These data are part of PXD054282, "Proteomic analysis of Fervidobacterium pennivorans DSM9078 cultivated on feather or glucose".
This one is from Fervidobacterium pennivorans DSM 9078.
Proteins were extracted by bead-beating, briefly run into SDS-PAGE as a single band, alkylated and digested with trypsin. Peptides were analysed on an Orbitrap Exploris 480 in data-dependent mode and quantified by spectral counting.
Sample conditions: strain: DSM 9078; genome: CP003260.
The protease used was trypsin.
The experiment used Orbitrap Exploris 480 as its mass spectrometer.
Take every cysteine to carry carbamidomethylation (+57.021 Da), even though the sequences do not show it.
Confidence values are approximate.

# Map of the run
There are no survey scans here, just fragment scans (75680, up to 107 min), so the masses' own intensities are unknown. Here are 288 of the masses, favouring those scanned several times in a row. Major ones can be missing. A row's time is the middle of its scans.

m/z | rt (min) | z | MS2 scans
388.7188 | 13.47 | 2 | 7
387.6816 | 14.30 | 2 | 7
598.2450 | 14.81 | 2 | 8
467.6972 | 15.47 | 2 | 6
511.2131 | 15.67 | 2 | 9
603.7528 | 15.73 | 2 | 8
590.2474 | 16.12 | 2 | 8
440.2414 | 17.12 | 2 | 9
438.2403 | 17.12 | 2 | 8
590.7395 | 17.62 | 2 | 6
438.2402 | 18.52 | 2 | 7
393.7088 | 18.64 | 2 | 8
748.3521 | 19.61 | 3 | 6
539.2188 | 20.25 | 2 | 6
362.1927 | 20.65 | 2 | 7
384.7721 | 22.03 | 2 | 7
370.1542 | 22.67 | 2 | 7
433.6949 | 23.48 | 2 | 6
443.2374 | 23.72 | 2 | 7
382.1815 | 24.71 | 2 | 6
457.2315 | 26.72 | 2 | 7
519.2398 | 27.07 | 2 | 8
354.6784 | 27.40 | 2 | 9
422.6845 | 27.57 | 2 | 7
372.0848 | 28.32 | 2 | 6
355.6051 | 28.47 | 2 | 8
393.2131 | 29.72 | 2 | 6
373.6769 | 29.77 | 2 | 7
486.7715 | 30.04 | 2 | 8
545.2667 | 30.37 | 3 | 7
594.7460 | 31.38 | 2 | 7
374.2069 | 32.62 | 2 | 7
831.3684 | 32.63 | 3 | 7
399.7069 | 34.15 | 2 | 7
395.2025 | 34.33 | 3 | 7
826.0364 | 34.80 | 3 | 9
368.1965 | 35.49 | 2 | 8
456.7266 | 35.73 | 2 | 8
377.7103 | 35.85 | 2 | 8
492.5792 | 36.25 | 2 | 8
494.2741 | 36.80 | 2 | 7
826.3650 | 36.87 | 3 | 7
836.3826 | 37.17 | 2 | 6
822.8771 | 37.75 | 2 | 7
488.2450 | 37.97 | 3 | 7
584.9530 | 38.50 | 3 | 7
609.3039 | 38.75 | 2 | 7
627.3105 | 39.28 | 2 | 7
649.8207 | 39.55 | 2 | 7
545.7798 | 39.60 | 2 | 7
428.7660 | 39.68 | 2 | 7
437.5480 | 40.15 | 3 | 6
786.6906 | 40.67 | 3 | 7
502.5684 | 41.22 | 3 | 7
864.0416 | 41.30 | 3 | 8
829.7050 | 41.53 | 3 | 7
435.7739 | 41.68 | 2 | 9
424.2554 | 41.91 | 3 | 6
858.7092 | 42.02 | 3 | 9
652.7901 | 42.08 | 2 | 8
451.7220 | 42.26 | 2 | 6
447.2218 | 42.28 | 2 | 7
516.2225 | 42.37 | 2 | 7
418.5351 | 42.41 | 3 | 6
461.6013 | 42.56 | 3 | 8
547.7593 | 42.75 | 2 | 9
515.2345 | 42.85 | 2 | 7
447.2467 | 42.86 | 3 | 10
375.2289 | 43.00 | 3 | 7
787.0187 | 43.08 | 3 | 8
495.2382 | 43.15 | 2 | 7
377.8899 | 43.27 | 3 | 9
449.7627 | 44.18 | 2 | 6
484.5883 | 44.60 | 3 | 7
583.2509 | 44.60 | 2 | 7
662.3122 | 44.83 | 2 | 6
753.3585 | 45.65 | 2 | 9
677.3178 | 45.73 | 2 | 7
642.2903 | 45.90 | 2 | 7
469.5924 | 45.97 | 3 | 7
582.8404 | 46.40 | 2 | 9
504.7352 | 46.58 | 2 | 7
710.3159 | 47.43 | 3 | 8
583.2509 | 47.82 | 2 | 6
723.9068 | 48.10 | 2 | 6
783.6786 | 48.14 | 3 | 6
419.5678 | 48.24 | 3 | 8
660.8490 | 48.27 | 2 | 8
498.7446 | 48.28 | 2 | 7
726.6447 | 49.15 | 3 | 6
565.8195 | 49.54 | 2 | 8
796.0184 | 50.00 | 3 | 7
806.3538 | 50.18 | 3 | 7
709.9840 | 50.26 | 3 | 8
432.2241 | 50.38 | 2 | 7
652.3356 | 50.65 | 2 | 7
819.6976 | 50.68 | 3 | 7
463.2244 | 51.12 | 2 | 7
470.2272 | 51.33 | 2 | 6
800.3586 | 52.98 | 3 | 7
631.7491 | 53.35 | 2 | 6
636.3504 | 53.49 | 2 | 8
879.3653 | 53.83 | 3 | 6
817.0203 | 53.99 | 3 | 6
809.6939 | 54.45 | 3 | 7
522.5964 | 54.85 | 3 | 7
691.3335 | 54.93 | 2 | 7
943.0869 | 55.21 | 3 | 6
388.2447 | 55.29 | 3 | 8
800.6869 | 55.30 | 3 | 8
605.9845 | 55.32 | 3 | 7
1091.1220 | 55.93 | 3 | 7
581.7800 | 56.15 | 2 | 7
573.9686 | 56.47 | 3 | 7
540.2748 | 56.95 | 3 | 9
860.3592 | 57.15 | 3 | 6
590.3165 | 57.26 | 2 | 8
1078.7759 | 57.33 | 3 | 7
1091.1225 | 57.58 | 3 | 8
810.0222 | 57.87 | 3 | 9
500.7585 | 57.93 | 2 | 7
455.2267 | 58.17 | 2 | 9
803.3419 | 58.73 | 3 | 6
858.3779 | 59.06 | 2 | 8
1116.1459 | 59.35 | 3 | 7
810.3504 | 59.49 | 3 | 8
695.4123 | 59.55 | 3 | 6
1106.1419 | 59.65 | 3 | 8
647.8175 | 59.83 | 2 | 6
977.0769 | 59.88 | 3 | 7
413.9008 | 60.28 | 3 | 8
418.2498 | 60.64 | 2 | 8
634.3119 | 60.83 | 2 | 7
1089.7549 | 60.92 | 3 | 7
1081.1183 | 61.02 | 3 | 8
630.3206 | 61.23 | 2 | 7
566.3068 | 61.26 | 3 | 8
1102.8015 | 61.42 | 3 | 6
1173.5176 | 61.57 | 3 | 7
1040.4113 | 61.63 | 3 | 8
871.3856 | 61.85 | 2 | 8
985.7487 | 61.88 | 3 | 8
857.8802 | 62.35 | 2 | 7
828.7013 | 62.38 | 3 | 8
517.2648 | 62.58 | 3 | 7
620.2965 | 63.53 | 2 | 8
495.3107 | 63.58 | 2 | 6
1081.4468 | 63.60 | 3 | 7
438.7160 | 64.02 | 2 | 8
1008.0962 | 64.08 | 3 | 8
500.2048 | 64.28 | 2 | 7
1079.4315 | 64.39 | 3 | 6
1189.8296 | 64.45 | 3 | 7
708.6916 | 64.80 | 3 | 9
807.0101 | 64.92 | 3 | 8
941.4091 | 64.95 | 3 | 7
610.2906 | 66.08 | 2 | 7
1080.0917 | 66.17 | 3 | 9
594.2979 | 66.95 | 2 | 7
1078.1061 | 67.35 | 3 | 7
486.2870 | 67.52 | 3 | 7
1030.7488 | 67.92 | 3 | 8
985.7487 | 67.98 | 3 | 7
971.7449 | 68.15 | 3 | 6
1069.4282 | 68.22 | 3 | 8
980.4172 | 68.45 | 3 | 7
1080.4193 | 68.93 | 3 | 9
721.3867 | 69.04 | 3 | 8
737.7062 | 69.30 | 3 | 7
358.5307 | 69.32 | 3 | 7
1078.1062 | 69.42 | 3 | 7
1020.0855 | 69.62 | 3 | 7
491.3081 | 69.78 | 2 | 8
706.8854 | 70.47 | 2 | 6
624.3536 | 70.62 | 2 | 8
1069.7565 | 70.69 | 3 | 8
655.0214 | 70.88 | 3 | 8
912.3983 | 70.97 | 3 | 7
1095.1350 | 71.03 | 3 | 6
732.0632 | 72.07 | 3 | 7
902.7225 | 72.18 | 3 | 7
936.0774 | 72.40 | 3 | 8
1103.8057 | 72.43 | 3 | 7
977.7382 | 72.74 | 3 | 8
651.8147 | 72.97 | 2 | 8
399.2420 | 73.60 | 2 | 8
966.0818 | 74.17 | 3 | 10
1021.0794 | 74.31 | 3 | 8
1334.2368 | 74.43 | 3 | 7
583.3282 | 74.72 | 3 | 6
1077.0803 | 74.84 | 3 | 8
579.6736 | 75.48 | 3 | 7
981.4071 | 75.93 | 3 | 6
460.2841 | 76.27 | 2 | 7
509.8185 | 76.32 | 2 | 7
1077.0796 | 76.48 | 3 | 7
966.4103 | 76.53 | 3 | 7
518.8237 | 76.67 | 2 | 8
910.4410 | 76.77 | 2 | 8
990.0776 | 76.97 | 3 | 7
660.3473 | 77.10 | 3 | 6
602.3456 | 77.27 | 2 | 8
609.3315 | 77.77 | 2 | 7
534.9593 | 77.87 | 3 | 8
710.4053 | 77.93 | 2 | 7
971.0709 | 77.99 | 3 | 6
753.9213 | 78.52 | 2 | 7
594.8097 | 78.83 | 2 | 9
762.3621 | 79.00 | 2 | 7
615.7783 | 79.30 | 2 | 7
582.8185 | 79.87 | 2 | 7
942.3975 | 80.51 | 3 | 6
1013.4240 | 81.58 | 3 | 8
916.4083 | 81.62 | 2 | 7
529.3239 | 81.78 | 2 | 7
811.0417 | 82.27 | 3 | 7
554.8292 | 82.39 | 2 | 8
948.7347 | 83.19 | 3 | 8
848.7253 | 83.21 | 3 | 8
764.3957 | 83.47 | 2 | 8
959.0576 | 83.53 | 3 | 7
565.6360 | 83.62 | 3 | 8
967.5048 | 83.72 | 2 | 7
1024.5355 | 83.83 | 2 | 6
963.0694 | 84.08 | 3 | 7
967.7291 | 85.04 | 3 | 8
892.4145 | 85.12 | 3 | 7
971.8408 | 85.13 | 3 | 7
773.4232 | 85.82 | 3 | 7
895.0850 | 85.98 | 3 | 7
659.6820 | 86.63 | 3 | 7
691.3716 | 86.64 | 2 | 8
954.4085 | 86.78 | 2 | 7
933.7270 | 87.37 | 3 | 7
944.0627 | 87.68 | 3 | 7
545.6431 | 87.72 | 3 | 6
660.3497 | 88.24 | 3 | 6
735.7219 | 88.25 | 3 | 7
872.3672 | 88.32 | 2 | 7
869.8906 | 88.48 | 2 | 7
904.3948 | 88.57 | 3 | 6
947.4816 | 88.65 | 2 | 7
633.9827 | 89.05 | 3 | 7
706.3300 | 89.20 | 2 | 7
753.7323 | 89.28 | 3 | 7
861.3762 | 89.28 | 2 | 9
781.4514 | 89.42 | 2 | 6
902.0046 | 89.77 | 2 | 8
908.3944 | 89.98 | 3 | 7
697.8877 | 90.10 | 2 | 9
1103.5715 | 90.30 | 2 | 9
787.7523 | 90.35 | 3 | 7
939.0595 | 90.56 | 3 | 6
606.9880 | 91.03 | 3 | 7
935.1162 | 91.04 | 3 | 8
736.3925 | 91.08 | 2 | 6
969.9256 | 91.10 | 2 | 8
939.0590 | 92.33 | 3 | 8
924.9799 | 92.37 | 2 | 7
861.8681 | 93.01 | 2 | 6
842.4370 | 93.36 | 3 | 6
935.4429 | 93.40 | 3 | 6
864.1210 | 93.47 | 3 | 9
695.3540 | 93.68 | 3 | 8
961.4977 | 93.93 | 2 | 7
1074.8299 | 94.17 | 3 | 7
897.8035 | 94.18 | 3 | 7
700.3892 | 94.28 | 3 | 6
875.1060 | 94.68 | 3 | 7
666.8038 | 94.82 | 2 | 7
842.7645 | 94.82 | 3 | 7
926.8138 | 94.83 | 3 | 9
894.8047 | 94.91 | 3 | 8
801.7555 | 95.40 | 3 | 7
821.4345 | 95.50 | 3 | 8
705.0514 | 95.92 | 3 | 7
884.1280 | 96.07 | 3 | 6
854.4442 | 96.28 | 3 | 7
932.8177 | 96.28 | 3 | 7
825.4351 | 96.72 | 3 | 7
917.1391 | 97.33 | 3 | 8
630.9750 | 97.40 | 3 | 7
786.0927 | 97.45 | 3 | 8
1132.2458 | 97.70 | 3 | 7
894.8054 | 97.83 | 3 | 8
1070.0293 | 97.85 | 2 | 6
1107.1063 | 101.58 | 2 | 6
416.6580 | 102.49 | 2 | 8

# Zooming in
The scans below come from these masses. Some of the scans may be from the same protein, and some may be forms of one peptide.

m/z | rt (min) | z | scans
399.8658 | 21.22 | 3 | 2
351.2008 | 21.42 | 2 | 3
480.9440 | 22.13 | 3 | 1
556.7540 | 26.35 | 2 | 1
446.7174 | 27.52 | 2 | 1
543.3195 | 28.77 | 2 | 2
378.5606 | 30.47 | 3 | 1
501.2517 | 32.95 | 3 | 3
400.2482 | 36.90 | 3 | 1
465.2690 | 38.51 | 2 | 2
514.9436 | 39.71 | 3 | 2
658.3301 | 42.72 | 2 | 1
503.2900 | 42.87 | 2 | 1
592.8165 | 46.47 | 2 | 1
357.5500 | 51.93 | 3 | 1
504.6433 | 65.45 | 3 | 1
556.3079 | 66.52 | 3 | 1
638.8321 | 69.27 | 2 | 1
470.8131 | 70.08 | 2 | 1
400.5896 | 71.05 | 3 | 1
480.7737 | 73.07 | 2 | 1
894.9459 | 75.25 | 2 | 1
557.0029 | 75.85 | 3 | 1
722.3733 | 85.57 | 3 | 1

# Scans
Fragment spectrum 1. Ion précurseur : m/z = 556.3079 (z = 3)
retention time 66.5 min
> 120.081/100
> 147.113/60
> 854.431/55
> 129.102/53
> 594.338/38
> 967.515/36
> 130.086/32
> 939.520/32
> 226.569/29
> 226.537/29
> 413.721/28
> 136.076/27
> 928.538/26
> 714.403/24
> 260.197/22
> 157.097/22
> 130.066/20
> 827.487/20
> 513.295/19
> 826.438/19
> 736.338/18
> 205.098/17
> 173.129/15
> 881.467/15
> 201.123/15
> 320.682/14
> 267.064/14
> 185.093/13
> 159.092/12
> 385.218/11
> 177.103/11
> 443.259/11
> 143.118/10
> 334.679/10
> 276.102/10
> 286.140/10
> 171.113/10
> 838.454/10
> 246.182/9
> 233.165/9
Marked peaks: [(120.081, "immonium F"), (129.102, "y1-H2O"), (130.086, "y1-NH3"), (147.113, "y1"), (177.103, "a2"), (205.098, "b2"), (246.182, "y2"), (594.338, "y5"), (881.467, "y8")]
Rank 1: FGVIQQLGMVPHNVK (0.90)
Protein: Metal-dependent phosphoesterase, PHP family (Ferpe_1007, H9UC73)

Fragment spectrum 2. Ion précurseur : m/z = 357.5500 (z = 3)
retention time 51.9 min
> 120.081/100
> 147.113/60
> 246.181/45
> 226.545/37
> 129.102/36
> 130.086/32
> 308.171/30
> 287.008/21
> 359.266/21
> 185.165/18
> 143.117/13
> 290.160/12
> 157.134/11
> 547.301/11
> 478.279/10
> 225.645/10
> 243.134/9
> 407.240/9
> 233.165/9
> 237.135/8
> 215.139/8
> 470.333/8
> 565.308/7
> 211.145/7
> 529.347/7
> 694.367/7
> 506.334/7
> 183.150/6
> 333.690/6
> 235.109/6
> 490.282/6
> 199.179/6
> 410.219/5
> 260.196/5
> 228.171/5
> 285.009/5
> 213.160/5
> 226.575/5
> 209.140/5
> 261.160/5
Marked peaks: [(120.081, "immonium F"), (129.102, "y1-H2O"), (130.086, "y1-NH3"), (143.117, "a2"), (147.113, "y1"), (185.165, "int IV-CO"), (209.140, "int HV-CO"), (213.160, "int IV"), (228.171, "y2-H2O"), (233.165, "int FI-CO"), (235.109, "int SF"), (237.135, "int HV"), (246.181, "y2"), (261.160, "int FI"), (290.160, "b3-H2O"), (308.171, "b3"), (359.266, "y3"), (407.240, "b4"), (478.279, "b5"), (506.334, "y4"), (547.301, "b6-H2O"), (565.308, "b6"), (694.367, "b7-H2O")]
Rank 1: GIHVASFIVK (0.99)
Protein: Cobalamin binding protein (Ferpe_1994, H9UEU9)

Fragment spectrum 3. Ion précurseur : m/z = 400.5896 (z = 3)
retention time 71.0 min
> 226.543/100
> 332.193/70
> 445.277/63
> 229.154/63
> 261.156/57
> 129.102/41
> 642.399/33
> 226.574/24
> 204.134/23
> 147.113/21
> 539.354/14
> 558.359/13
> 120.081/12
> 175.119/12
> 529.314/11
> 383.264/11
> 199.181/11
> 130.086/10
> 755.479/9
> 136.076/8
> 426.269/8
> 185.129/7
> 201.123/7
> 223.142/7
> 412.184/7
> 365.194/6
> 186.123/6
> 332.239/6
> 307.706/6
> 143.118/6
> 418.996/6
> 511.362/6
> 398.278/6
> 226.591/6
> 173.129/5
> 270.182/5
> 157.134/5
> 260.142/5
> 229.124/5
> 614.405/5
Marked peaks: [(129.102, "y1-H2O"), (130.086, "y1-NH3"), (147.113, "y1"), (157.134, "int LA-CO"), (185.129, "int LA"), (186.123, "y2-H2O"), (204.134, "y2"), (223.142, "y5++"), (260.142, "b2"), (261.156, "y3"), (270.182, "int VLG"), (332.193, "y4"), (383.264, "int VLGL"), (398.278, "int KVLG"), (426.269, "b8-NH3++"), (445.277, "y5"), (529.314, "b5"), (558.359, "y6"), (614.405, "a6"), (642.399, "b6"), (755.479, "b7")]
Rank 1: MKVLGLILAGGK (0.99)
Protein: Glucose-1-phosphate adenylyltransferase, GlgD subunit (Ferpe_0064, H9U9N3)

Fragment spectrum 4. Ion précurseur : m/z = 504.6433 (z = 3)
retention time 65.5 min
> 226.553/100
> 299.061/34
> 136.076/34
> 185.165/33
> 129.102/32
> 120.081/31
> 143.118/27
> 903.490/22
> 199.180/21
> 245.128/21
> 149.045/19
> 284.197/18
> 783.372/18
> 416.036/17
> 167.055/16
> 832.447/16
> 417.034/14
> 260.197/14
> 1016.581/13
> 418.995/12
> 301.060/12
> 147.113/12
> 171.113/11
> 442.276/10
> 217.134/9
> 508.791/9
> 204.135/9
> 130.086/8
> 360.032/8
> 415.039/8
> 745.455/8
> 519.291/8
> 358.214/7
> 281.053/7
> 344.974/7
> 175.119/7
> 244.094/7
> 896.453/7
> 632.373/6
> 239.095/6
Marked peaks: [(129.102, "y1-H2O"), (130.086, "y1-NH3"), (147.113, "y1"), (185.165, "a2"), (204.135, "y2"), (508.791, "y11++"), (832.447, "y9"), (903.490, "y10"), (1016.581, "y11")]
Rank 1: VLGLILAGGKSDALGK (0.90)
Protein: Glucose-1-phosphate adenylyltransferase, GlgD subunit (Ferpe_0064, H9U9N3)

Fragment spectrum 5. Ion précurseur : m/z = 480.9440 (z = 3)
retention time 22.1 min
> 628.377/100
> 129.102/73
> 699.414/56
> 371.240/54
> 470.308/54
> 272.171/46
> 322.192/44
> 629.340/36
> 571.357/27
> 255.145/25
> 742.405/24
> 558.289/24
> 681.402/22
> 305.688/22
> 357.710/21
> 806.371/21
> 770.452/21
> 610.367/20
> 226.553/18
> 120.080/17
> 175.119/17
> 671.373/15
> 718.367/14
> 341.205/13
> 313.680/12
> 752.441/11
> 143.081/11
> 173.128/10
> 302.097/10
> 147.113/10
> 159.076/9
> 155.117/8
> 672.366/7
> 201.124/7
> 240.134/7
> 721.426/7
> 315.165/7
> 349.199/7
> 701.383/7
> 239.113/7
Marked peaks: [(129.102, "b2++"), (143.081, "int AA"), (159.076, "int GT"), (173.128, "int TV-CO"), (175.119, "y1"), (201.124, "int TV"), (255.145, "y2-NH3"), (272.171, "y2"), (302.097, "int DGE"), (305.688, "y6-H2O++"), (341.205, "y7-H2O++"), (371.240, "y3"), (470.308, "y4"), (558.289, "b5"), (571.357, "y5"), (610.367, "y6-H2O"), (628.377, "y6"), (671.373, "b6"), (681.402, "y7-H2O"), (699.414, "y7"), (742.405, "b7"), (752.441, "y8-H2O"), (770.452, "y8")]
Rank 1: KKDGEIAAGTVVPR (0.99)
Protein: Cobalamin binding protein (Ferpe_1994, H9UEU9)

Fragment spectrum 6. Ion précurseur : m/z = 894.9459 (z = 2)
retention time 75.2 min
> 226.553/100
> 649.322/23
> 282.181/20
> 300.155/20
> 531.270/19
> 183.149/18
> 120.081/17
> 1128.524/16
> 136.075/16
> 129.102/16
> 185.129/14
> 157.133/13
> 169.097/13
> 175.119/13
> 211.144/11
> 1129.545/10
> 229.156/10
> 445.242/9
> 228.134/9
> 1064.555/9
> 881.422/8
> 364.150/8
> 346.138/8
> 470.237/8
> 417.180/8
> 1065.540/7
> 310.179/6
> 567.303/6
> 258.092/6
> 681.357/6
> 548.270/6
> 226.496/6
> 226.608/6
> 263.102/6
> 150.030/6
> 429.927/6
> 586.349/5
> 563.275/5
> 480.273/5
Marked peaks: [(120.081, "immonium F"), (129.102, "y1-H2O"), (136.075, "immonium Y"), (157.133, "a2"), (185.129, "b2"), (300.155, "b3"), (310.179, "y2"), (346.138, "int DFT-H2O"), (364.150, "int DFT"), (480.273, "y4"), (548.270, "b5"), (567.303, "y5"), (681.357, "y6"), (1128.524, "y10")]
Rank 1: AIDFTLSNM(+15.99)VNSGIYK (0.99)
Protein: Glucose-1-phosphate adenylyltransferase, GlgD subunit (Ferpe_0064, H9U9N3)

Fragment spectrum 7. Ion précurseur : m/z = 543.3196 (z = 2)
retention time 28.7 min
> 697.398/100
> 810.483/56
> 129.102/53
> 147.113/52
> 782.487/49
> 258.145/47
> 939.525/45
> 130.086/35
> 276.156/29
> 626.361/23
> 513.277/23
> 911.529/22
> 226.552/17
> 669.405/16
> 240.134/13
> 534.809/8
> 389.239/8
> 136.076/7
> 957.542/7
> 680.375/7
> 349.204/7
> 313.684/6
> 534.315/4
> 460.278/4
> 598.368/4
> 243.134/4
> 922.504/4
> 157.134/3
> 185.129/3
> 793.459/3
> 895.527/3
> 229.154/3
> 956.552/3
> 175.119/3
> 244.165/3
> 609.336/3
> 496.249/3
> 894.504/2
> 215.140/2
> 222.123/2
Marked peaks: [(129.102, "y1-H2O"), (130.086, "y1-NH3"), (147.113, "y1"), (157.134, "int LA-CO"), (185.129, "int LA"), (215.140, "int EL-CO"), (243.134, "int EL"), (258.145, "y2-H2O"), (276.156, "y2"), (313.684, "b5++"), (349.204, "b6++"), (389.239, "y3"), (460.278, "y4"), (496.249, "b4-NH3"), (513.277, "b4"), (534.315, "parent-H2O++"), (534.809, "parent-NH3++"), (598.368, "a5"), (609.336, "b5-NH3"), (626.361, "b5"), (669.405, "a6"), (680.375, "b6-NH3"), (697.398, "b6"), (782.487, "a7"), (793.459, "b7-NH3"), (810.483, "b7"), (911.529, "a8"), (922.504, "b8-NH3"), (939.525, "b8")]
Rank 1: RLNELAIEK (0.99)
Protein: Cobalamin binding protein (Ferpe_1994, H9UEU9)

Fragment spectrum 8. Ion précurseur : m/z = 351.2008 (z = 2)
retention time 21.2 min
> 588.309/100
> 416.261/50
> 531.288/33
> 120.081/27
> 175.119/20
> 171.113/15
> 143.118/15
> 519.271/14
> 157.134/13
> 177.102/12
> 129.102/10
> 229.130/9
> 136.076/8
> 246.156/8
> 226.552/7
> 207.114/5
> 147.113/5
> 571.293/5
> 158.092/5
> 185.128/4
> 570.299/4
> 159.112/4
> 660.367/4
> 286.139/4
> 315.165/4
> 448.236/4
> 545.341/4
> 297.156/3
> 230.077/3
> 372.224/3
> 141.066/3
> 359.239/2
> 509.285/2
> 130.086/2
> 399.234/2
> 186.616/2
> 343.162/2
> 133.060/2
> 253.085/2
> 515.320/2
Marked peaks: [(143.118, "a2"), (157.134, "int IA-CO"), (158.092, "y1-NH3"), (171.113, "b2"), (175.119, "y1"), (185.128, "int IA"), (229.130, "y2-NH3"), (230.077, "int GDG"), (246.156, "y2"), (286.139, "b3"), (315.165, "a4"), (343.162, "b4"), (359.239, "y3"), (399.234, "y4-NH3"), (416.261, "y4"), (531.288, "y5"), (570.299, "y6-H2O"), (588.309, "y6")]
Rank 1: LGDGIAR (0.99)
Protein: Cobalamin binding protein (Ferpe_1994, H9UEU9)

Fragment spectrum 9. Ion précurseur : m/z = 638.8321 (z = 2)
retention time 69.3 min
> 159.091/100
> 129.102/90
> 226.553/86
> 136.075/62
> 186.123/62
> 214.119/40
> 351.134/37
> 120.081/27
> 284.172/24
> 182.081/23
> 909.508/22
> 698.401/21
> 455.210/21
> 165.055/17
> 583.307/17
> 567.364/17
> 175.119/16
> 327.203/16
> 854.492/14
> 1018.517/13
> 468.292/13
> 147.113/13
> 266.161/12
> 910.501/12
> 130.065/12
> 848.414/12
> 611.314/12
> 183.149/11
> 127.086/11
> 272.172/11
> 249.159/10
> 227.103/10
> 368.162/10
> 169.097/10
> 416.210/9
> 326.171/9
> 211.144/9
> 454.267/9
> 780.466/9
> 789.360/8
Marked peaks: [(136.075, "immonium Y"), (159.091, "immonium W"), (182.081, "y1"), (186.123, "a2"), (214.119, "b2"), (326.171, "int PEV"), (327.203, "b3"), (368.162, "y2"), (454.267, "int KPEV"), (780.466, "b7"), (909.508, "b8")]
Rank 1: NVIKPEVEWY (0.99)
Protein: Cobalamin binding protein (Ferpe_1994, H9UEU9)

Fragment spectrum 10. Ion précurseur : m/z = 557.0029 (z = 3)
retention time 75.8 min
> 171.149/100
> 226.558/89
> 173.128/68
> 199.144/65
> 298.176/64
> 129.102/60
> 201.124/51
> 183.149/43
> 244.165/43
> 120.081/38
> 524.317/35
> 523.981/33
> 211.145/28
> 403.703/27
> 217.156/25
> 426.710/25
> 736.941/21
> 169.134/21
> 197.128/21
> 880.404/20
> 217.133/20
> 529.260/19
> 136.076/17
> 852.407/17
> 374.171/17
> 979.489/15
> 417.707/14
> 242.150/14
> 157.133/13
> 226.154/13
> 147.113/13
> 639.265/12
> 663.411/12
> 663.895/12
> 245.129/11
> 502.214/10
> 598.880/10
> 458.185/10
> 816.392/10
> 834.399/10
Marked peaks: [(120.081, "immonium F"), (129.102, "y1-H2O"), (147.113, "y1"), (169.134, "a2"), (197.128, "b2"), (226.154, "y2-H2O"), (244.165, "y2"), (523.981, "y13+++"), (524.317, "y13+++ iso1"), (598.880, "y10++"), (663.411, "y11++"), (736.941, "y12++")]
Rank 1: VPFEIKIDELKLPK (0.90)
Protein: Cobalamin binding protein (Ferpe_1994, H9UEU9)

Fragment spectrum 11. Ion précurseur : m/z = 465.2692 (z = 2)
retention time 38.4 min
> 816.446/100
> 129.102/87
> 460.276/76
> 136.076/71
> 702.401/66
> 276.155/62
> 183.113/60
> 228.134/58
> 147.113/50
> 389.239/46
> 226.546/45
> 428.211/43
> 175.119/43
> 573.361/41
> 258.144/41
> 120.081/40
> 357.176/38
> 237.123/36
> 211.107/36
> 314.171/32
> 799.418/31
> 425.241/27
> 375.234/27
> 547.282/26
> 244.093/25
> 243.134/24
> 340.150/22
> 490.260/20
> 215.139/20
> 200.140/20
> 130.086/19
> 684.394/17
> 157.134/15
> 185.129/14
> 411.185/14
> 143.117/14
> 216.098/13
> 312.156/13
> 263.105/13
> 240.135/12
Compared with scan 7, the neutral mass is about 156.10 Da lighter. Shared peaks include scan 7's y1, y2, y3 and y4. Shifted by that mass: scan 7's b4 to 357.176 (b3 here).
Marked peaks: [(129.102, "y1-H2O"), (130.086, "y1-NH3"), (147.113, "y1"), (157.134, "int LA-CO"), (185.129, "int LA"), (200.140, "a2"), (211.107, "b2-NH3"), (215.139, "int EL-CO"), (216.098, "int NE-CO"), (228.134, "b2"), (243.134, "int EL"), (244.093, "int NE"), (258.144, "y2-H2O"), (276.155, "y2"), (314.171, "int ELA"), (340.150, "b3-NH3"), (357.176, "b3"), (389.239, "y3"), (428.211, "int NELA"), (460.276, "y4"), (573.361, "y5"), (684.394, "y6-H2O"), (702.401, "y6"), (799.418, "y7-NH3"), (816.446, "y7")]
Rank 1: LNELAIEK (0.99)
Protein: Cobalamin binding protein (Ferpe_1994, H9UEU9)

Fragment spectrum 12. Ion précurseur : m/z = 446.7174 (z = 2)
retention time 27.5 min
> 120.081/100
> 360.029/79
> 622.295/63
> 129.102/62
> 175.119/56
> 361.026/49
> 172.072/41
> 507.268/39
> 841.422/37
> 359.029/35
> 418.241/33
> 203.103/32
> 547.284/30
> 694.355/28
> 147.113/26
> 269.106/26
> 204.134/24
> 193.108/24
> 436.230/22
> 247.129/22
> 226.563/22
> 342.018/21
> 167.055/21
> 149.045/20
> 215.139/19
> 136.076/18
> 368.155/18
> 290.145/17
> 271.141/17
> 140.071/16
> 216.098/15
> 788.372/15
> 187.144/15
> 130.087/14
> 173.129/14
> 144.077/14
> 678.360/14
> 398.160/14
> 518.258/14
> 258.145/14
Marked peaks: [(120.081, "immonium F"), (144.077, "a2"), (172.072, "b2"), (175.119, "y1"), (271.141, "b3"), (368.155, "b4-H2O"), (436.230, "y4"), (507.268, "y5"), (622.295, "y6")]
Rank 1: NGVDAGFGR (0.99)
Protein: Cobalamin binding protein (Ferpe_1994, H9UEU9)

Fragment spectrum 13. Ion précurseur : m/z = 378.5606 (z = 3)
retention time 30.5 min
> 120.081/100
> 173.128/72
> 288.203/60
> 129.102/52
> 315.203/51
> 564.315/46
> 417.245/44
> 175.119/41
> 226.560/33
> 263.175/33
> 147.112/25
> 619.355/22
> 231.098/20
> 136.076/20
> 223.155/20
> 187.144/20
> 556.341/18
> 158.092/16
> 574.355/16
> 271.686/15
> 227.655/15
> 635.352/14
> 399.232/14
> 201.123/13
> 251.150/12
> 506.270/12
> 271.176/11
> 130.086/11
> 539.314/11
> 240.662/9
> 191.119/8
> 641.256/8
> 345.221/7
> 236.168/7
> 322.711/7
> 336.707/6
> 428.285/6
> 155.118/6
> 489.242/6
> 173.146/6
Marked peaks: [(120.081, "immonium F"), (129.102, "b2++"), (158.092, "y1-NH3"), (175.119, "y1"), (271.176, "y2-NH3"), (288.203, "y2"), (399.232, "y3-H2O"), (417.245, "y3"), (564.315, "y4"), (635.352, "y5")]
Rank 1: KKELAFELR (0.99)
Protein: Metal-dependent phosphoesterase, PHP family (Ferpe_1007, H9UC73)

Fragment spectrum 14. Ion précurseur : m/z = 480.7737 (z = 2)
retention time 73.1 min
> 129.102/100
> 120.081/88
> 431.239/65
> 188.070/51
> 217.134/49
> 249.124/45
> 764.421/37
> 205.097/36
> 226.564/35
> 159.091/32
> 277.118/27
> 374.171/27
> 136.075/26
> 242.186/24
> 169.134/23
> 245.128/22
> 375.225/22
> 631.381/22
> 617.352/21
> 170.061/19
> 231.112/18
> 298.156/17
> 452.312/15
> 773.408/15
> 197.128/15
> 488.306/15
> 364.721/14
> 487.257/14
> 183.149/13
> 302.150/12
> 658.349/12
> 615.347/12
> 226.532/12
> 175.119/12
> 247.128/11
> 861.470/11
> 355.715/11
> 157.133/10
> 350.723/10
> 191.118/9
Marked peaks: [(120.081, "immonium F"), (169.134, "a2"), (197.128, "b2"), (247.128, "y2"), (374.171, "int PFE"), (375.225, "y3"), (431.239, "y7++"), (487.257, "int PFEI"), (488.306, "y4"), (615.347, "int PFEIK"), (617.352, "y5"), (764.421, "y6"), (861.470, "y7")]
Rank 1: VPFEIKID (0.99)
Protein: Cobalamin binding protein (Ferpe_1994, H9UEU9)

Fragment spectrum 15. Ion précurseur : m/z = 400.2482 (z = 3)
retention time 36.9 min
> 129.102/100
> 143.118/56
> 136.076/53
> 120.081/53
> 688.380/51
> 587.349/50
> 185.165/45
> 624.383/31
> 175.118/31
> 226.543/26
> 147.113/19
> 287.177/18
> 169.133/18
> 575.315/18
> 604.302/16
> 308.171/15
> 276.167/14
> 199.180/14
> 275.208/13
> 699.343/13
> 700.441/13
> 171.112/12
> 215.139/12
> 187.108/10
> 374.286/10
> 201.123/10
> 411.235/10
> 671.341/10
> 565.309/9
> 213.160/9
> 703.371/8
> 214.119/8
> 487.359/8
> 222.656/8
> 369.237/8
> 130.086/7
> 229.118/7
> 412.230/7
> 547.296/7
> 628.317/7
Relative to scan 2, this peptide measures about 128.09 Da heavier. The peaks in common include that scan's b3, b6 and y1. Moved by the same mass: that scan's y3 to 487.359 (y4 here).
Marked peaks: [(120.081, "immonium F"), (129.102, "y1-H2O"), (130.086, "y1-NH3"), (143.118, "a2"), (147.113, "y1"), (171.112, "b2"), (275.208, "y2"), (308.171, "b3"), (487.359, "y4"), (547.296, "b6-H2O"), (565.309, "b6")]
Rank 1: GIHVASFIVKK (0.99)
Protein: Cobalamin binding protein (Ferpe_1994, H9UEU9)

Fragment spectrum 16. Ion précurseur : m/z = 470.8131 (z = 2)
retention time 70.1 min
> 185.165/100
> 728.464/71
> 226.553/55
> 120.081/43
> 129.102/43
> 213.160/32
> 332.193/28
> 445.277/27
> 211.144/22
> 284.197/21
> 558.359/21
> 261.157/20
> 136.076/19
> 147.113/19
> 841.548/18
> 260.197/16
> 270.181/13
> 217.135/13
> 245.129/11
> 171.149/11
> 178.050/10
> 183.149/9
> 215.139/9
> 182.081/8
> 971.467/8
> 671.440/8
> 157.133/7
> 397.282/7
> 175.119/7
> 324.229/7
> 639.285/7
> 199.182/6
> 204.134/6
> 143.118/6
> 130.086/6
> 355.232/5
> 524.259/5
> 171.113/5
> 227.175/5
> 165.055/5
Relative to scan 3, the neutral mass is about 259.14 Da lighter. The peaks in common include scan 3's y1, y2, y3, y4, y5 and y6. Shifted by that mass: scan 3's b5 to 270.181 (b3 here).
Marked peaks: [(129.102, "y1-H2O"), (130.086, "y1-NH3"), (143.118, "int LG-CO"), (147.113, "y1"), (171.113, "int LG"), (185.165, "a2"), (199.182, "int LI-CO"), (204.134, "y2"), (213.160, "b2"), (227.175, "int LI"), (261.157, "y3"), (270.181, "b3"), (284.197, "int LGL"), (332.193, "y4"), (355.232, "int ILAG"), (397.282, "int LGLI"), (445.277, "y5"), (558.359, "y6"), (671.440, "y7"), (728.464, "y8"), (841.548, "y9")]
Rank 1: VLGLILAGGK (0.99)
Protein: Glucose-1-phosphate adenylyltransferase, GlgD subunit (Ferpe_0064, H9U9N3)

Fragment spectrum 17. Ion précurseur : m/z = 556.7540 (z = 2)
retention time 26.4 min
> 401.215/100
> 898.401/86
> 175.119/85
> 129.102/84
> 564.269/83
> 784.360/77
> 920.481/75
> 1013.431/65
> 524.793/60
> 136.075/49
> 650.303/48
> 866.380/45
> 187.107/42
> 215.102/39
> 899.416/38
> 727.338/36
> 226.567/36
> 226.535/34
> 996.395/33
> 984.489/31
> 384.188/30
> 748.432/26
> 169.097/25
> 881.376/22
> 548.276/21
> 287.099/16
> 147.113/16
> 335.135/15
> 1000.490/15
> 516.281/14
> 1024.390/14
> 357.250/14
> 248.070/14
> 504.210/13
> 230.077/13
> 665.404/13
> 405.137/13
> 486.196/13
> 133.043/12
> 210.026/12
Marked peaks: [(136.075, "immonium Y"), (175.119, "y1"), (187.107, "a2"), (215.102, "b2"), (230.077, "int DN"), (287.099, "int DNG"), (335.135, "int NGY"), (384.188, "y3-NH3"), (401.215, "y3"), (564.269, "y4"), (727.338, "y5"), (784.360, "y6"), (881.376, "y7-NH3"), (898.401, "y7"), (996.395, "y8-NH3"), (1013.431, "y8")]
Rank 1: VDNGYYPER (0.99)
Protein: Cobalamin binding protein (Ferpe_1994, H9UEU9)

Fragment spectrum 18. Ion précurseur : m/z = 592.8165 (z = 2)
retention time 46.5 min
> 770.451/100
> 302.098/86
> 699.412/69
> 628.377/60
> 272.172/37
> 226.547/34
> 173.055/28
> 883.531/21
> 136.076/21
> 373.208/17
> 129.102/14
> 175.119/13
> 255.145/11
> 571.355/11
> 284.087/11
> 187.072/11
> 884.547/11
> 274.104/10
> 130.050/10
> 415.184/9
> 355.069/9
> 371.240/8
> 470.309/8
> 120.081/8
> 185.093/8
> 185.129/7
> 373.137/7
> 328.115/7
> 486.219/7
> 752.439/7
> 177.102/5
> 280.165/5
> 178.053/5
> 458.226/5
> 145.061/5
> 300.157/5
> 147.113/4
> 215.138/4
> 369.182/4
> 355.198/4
Against scan 5, the neutral mass is about 256.19 Da lighter. Recurring here: scan 5's y1, y2, y3, y4, y5, y6, y7 and y8. Moved by the same mass: that scan's b5 to 302.098 (b3 here), b6 to 415.184 (b4 here), b7 to 486.219 (b5 here).
Marked peaks: [(145.061, "a2"), (173.055, "b2"), (175.119, "y1"), (185.129, "int IA"), (187.072, "int GE"), (255.145, "y2-NH3"), (272.172, "y2"), (274.104, "a3"), (284.087, "b3-H2O"), (300.157, "int GEI"), (302.098, "b3"), (371.240, "y3"), (415.184, "b4"), (458.226, "a5"), (470.309, "y4"), (486.219, "b5"), (571.355, "y5"), (628.377, "y6"), (699.412, "y7"), (752.439, "y8-H2O"), (770.451, "y8"), (883.531, "y9")]
Rank 1: DGEIAAGTVVPR (0.99)
Protein: Cobalamin binding protein (Ferpe_1994, H9UEU9)

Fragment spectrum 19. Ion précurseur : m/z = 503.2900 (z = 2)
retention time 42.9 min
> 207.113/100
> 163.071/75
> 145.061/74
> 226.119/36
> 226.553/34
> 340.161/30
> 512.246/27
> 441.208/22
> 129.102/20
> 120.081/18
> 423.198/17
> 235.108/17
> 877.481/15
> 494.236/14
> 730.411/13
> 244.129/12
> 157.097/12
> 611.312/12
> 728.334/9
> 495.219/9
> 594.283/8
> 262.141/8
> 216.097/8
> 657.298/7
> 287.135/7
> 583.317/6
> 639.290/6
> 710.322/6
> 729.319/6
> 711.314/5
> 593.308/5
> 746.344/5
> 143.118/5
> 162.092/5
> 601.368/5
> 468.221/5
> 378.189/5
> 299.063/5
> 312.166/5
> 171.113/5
Marked peaks: [(120.081, "immonium F"), (730.411, "y6-H2O"), (877.481, "y7")]
Rank 1: KELAFELR (0.50)
Protein: Metal-dependent phosphoesterase, PHP family (Ferpe_1007, H9UC73), if the peptide is right

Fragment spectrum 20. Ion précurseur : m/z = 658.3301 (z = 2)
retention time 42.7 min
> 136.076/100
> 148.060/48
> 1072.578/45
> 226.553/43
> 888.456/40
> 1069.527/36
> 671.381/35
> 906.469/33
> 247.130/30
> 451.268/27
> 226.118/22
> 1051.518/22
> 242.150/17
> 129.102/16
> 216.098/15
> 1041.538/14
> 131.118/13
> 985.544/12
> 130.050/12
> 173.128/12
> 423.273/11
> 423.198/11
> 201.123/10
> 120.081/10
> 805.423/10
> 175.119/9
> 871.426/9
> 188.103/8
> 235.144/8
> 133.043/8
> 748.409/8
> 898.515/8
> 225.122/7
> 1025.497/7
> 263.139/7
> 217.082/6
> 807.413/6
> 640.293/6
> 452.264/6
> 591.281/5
Marked peaks: [(130.050, "y1-H2O"), (136.076, "immonium Y"), (148.060, "y1"), (173.128, "a2"), (201.123, "b2"), (235.144, "int YV-CO"), (247.130, "y2"), (263.139, "int YV"), (423.273, "a4"), (451.268, "b4"), (748.409, "b7"), (805.423, "b8"), (888.456, "b9-H2O"), (906.469, "b9"), (1041.538, "a10"), (1051.518, "b10-H2O"), (1069.527, "b10")]
Rank 1: TVLHPAEGTYVE (0.99)
Protein: Cobalamin binding protein (Ferpe_1994, H9UEU9)

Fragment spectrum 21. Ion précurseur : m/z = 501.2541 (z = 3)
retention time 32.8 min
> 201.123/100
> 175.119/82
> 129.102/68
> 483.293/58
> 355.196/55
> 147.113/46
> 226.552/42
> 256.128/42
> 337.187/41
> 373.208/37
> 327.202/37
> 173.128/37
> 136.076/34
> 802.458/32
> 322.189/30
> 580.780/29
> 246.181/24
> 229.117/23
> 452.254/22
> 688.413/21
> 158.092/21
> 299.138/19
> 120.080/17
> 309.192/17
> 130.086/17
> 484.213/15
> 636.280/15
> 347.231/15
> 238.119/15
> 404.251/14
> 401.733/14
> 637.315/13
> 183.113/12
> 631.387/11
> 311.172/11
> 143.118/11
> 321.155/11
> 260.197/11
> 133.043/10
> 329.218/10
Marked peaks: [(120.080, "immonium F"), (129.102, "y1-H2O"), (130.086, "y1-NH3"), (133.043, "immonium C(cam)"), (147.113, "y1"), (201.123, "a2"), (229.117, "b2"), (311.172, "y5-NH3++"), (355.196, "y3-H2O"), (373.208, "y3"), (483.293, "y4-H2O"), (580.780, "y10++"), (637.315, "y11++")]
Rank 1: DLIGGCTFHKPEK (0.80)
Protein: Cobalamin binding protein (Ferpe_1994, H9UEU9), if the peptide is right

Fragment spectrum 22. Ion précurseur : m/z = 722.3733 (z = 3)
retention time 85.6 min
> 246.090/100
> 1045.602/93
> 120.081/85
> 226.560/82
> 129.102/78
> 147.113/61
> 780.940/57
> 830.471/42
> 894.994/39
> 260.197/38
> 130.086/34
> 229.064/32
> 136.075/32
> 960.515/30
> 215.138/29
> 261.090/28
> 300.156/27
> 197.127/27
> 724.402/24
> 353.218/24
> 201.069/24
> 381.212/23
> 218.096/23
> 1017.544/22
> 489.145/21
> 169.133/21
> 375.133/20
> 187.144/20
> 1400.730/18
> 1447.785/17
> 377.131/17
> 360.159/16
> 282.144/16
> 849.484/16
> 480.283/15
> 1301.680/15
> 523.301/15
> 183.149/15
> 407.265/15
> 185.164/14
Marked peaks: [(120.081, "immonium F"), (129.102, "y1-H2O"), (130.086, "y1-NH3"), (147.113, "y1"), (218.096, "a2"), (229.064, "b2-NH3"), (246.090, "b2"), (260.197, "y2"), (261.090, "int ME"), (360.159, "int MEV"), (375.133, "int NME"), (377.131, "b3"), (407.265, "y3"), (489.145, "b4-NH3"), (724.402, "y12++"), (780.940, "y13++"), (830.471, "y14++"), (894.994, "y15++"), (960.515, "y16++"), (1017.544, "y17++"), (1447.785, "y12")]
Rank 1: MNMEVLNSQALREELFIK (0.99)
Protein: Glucose-1-phosphate adenylyltransferase, GlgD subunit (Ferpe_0064, H9U9N3)

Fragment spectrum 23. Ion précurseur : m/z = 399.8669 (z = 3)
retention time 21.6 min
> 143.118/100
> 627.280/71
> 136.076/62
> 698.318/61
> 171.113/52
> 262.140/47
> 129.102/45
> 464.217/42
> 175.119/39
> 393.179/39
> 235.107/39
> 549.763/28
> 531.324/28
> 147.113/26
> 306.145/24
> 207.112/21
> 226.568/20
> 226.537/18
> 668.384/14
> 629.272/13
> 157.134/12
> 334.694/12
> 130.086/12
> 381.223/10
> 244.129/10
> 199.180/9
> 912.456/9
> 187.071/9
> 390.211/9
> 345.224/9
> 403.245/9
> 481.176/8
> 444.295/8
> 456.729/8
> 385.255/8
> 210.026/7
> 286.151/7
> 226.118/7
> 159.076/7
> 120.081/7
Marked peaks: [(129.102, "a2"), (175.119, "y1"), (226.118, "int SVG-H2O"), (244.129, "int SVG"), (334.694, "y6++"), (345.224, "y3"), (390.211, "y7-H2O++"), (444.295, "y4"), (456.729, "y8++"), (531.324, "y5"), (549.763, "y10++"), (668.384, "y6"), (912.456, "y8")]
Rank 1: VGEDEHSVGLR (0.99)
Protein: Cobalamin binding protein (Ferpe_1994, H9UEU9)

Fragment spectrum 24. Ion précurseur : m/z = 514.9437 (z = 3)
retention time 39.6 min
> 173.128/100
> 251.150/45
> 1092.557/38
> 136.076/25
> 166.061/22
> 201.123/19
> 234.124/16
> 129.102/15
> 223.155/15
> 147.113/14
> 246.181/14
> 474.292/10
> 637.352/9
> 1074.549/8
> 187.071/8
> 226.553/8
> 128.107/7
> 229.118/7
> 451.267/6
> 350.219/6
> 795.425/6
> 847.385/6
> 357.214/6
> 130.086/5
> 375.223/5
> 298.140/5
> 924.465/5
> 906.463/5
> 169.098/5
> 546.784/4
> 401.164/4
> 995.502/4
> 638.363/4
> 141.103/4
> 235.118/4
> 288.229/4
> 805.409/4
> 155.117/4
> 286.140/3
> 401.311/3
Against scan 20, the neutral mass is about 227.16 Da heavier. Shared peaks include that scan's b2, b4 and b9. Shifted by that mass: that scan's y1 to 375.223 (y3 here), y2 to 474.292 (y4 here).
Marked peaks: [(129.102, "y1-H2O"), (130.086, "y1-NH3"), (136.076, "immonium Y"), (141.103, "int PA-CO"), (147.113, "y1"), (169.098, "int PA"), (173.128, "a2"), (187.071, "int EG"), (201.123, "b2"), (223.155, "int LH-CO"), (229.118, "int VE"), (235.118, "int HP"), (246.181, "y2"), (251.150, "int LH"), (298.140, "int PAE"), (350.219, "int VLH"), (357.214, "y3-H2O"), (375.223, "y3"), (451.267, "b4"), (474.292, "y4"), (546.784, "y10++"), (637.352, "y5"), (795.425, "y7"), (906.463, "b9"), (924.465, "y8"), (995.502, "y9"), (1074.549, "y10-H2O"), (1092.557, "y10")]
Rank 1: TVLHPAEGTYVEVK (0.99)
Protein: Cobalamin binding protein (Ferpe_1994, H9UEU9)

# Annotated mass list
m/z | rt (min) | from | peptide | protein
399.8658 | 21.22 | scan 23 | VGEDEHSVGLR | Cobalamin binding protein (H9UEU9)
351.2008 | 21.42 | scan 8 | LGDGIAR | Cobalamin binding protein (H9UEU9)
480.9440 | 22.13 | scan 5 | KKDGEIAAGTVVPR | Cobalamin binding protein (H9UEU9)
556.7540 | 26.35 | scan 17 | VDNGYYPER | Cobalamin binding protein (H9UEU9)
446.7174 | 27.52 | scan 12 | NGVDAGFGR | Cobalamin binding protein (H9UEU9)
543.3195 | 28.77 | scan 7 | RLNELAIEK | Cobalamin binding protein (H9UEU9)
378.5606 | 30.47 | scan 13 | KKELAFELR | Metal-dependent phosphoesterase, PHP family (H9UC73)
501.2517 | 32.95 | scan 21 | DLIGGCTFHKPEK (uncertain) | Cobalamin binding protein (H9UEU9), if the peptide is right
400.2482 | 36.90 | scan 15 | GIHVASFIVKK | Cobalamin binding protein (H9UEU9)
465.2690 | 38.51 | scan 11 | LNELAIEK | Cobalamin binding protein (H9UEU9)
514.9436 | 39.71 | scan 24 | TVLHPAEGTYVEVK | Cobalamin binding protein (H9UEU9)
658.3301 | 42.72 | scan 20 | TVLHPAEGTYVE | Cobalamin binding protein (H9UEU9)
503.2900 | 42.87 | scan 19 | KELAFELR (only a guess) | Metal-dependent phosphoesterase, PHP family (H9UC73), if the peptide is right
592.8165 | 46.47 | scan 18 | DGEIAAGTVVPR | Cobalamin binding protein (H9UEU9)
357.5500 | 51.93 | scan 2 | GIHVASFIVK | Cobalamin binding protein (H9UEU9)
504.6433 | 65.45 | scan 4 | VLGLILAGGKSDALGK | Glucose-1-phosphate adenylyltransferase, GlgD subunit (H9U9N3)
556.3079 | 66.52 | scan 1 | FGVIQQLGMVPHNVK | Metal-dependent phosphoesterase, PHP family (H9UC73)
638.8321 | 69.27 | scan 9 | NVIKPEVEWY | Cobalamin binding protein (H9UEU9)
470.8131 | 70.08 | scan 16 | VLGLILAGGK | Glucose-1-phosphate adenylyltransferase, GlgD subunit (H9U9N3)
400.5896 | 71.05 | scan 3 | MKVLGLILAGGK | Glucose-1-phosphate adenylyltransferase, GlgD subunit (H9U9N3)
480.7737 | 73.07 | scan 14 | VPFEIKID | Cobalamin binding protein (H9UEU9)
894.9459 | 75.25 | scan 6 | AIDFTLSNM(+15.99)VNSGIYK | Glucose-1-phosphate adenylyltransferase, GlgD subunit (H9U9N3)
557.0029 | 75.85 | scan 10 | VPFEIKIDELKLPK | Cobalamin binding protein (H9UEU9)
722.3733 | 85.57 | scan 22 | MNMEVLNSQALREELFIK | Glucose-1-phosphate adenylyltransferase, GlgD subunit (H9U9N3)

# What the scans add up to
- Scans 1 and 13: 2 peptides of Metal-dependent phosphoesterase, PHP family (Ferpe_1007, H9UC73). These scans cover residues 152-166 and 172-180 of its 230 residues. Scan 19 may belong here too.
- Scans 2, 5, 7, 8, 9, 10, 11, 12, 14, 15, 17, 18, 20, 23 and 24: 15 peptides of Cobalamin binding protein (Ferpe_1994, H9UEU9). These scans cover residues 405-434, 499-508, 548-561, 564-577, 603-613, 672-680, 703-711 and 715-725 of its 732 residues. Scan 21 may belong here too.
- Scans 3, 4, 6, 16 and 22: 5 peptides of Glucose-1-phosphate adenylyltransferase, GlgD subunit (Ferpe_0064, H9U9N3). These scans cover residues 1-18, 36-51 and 251-268 of its 371 residues.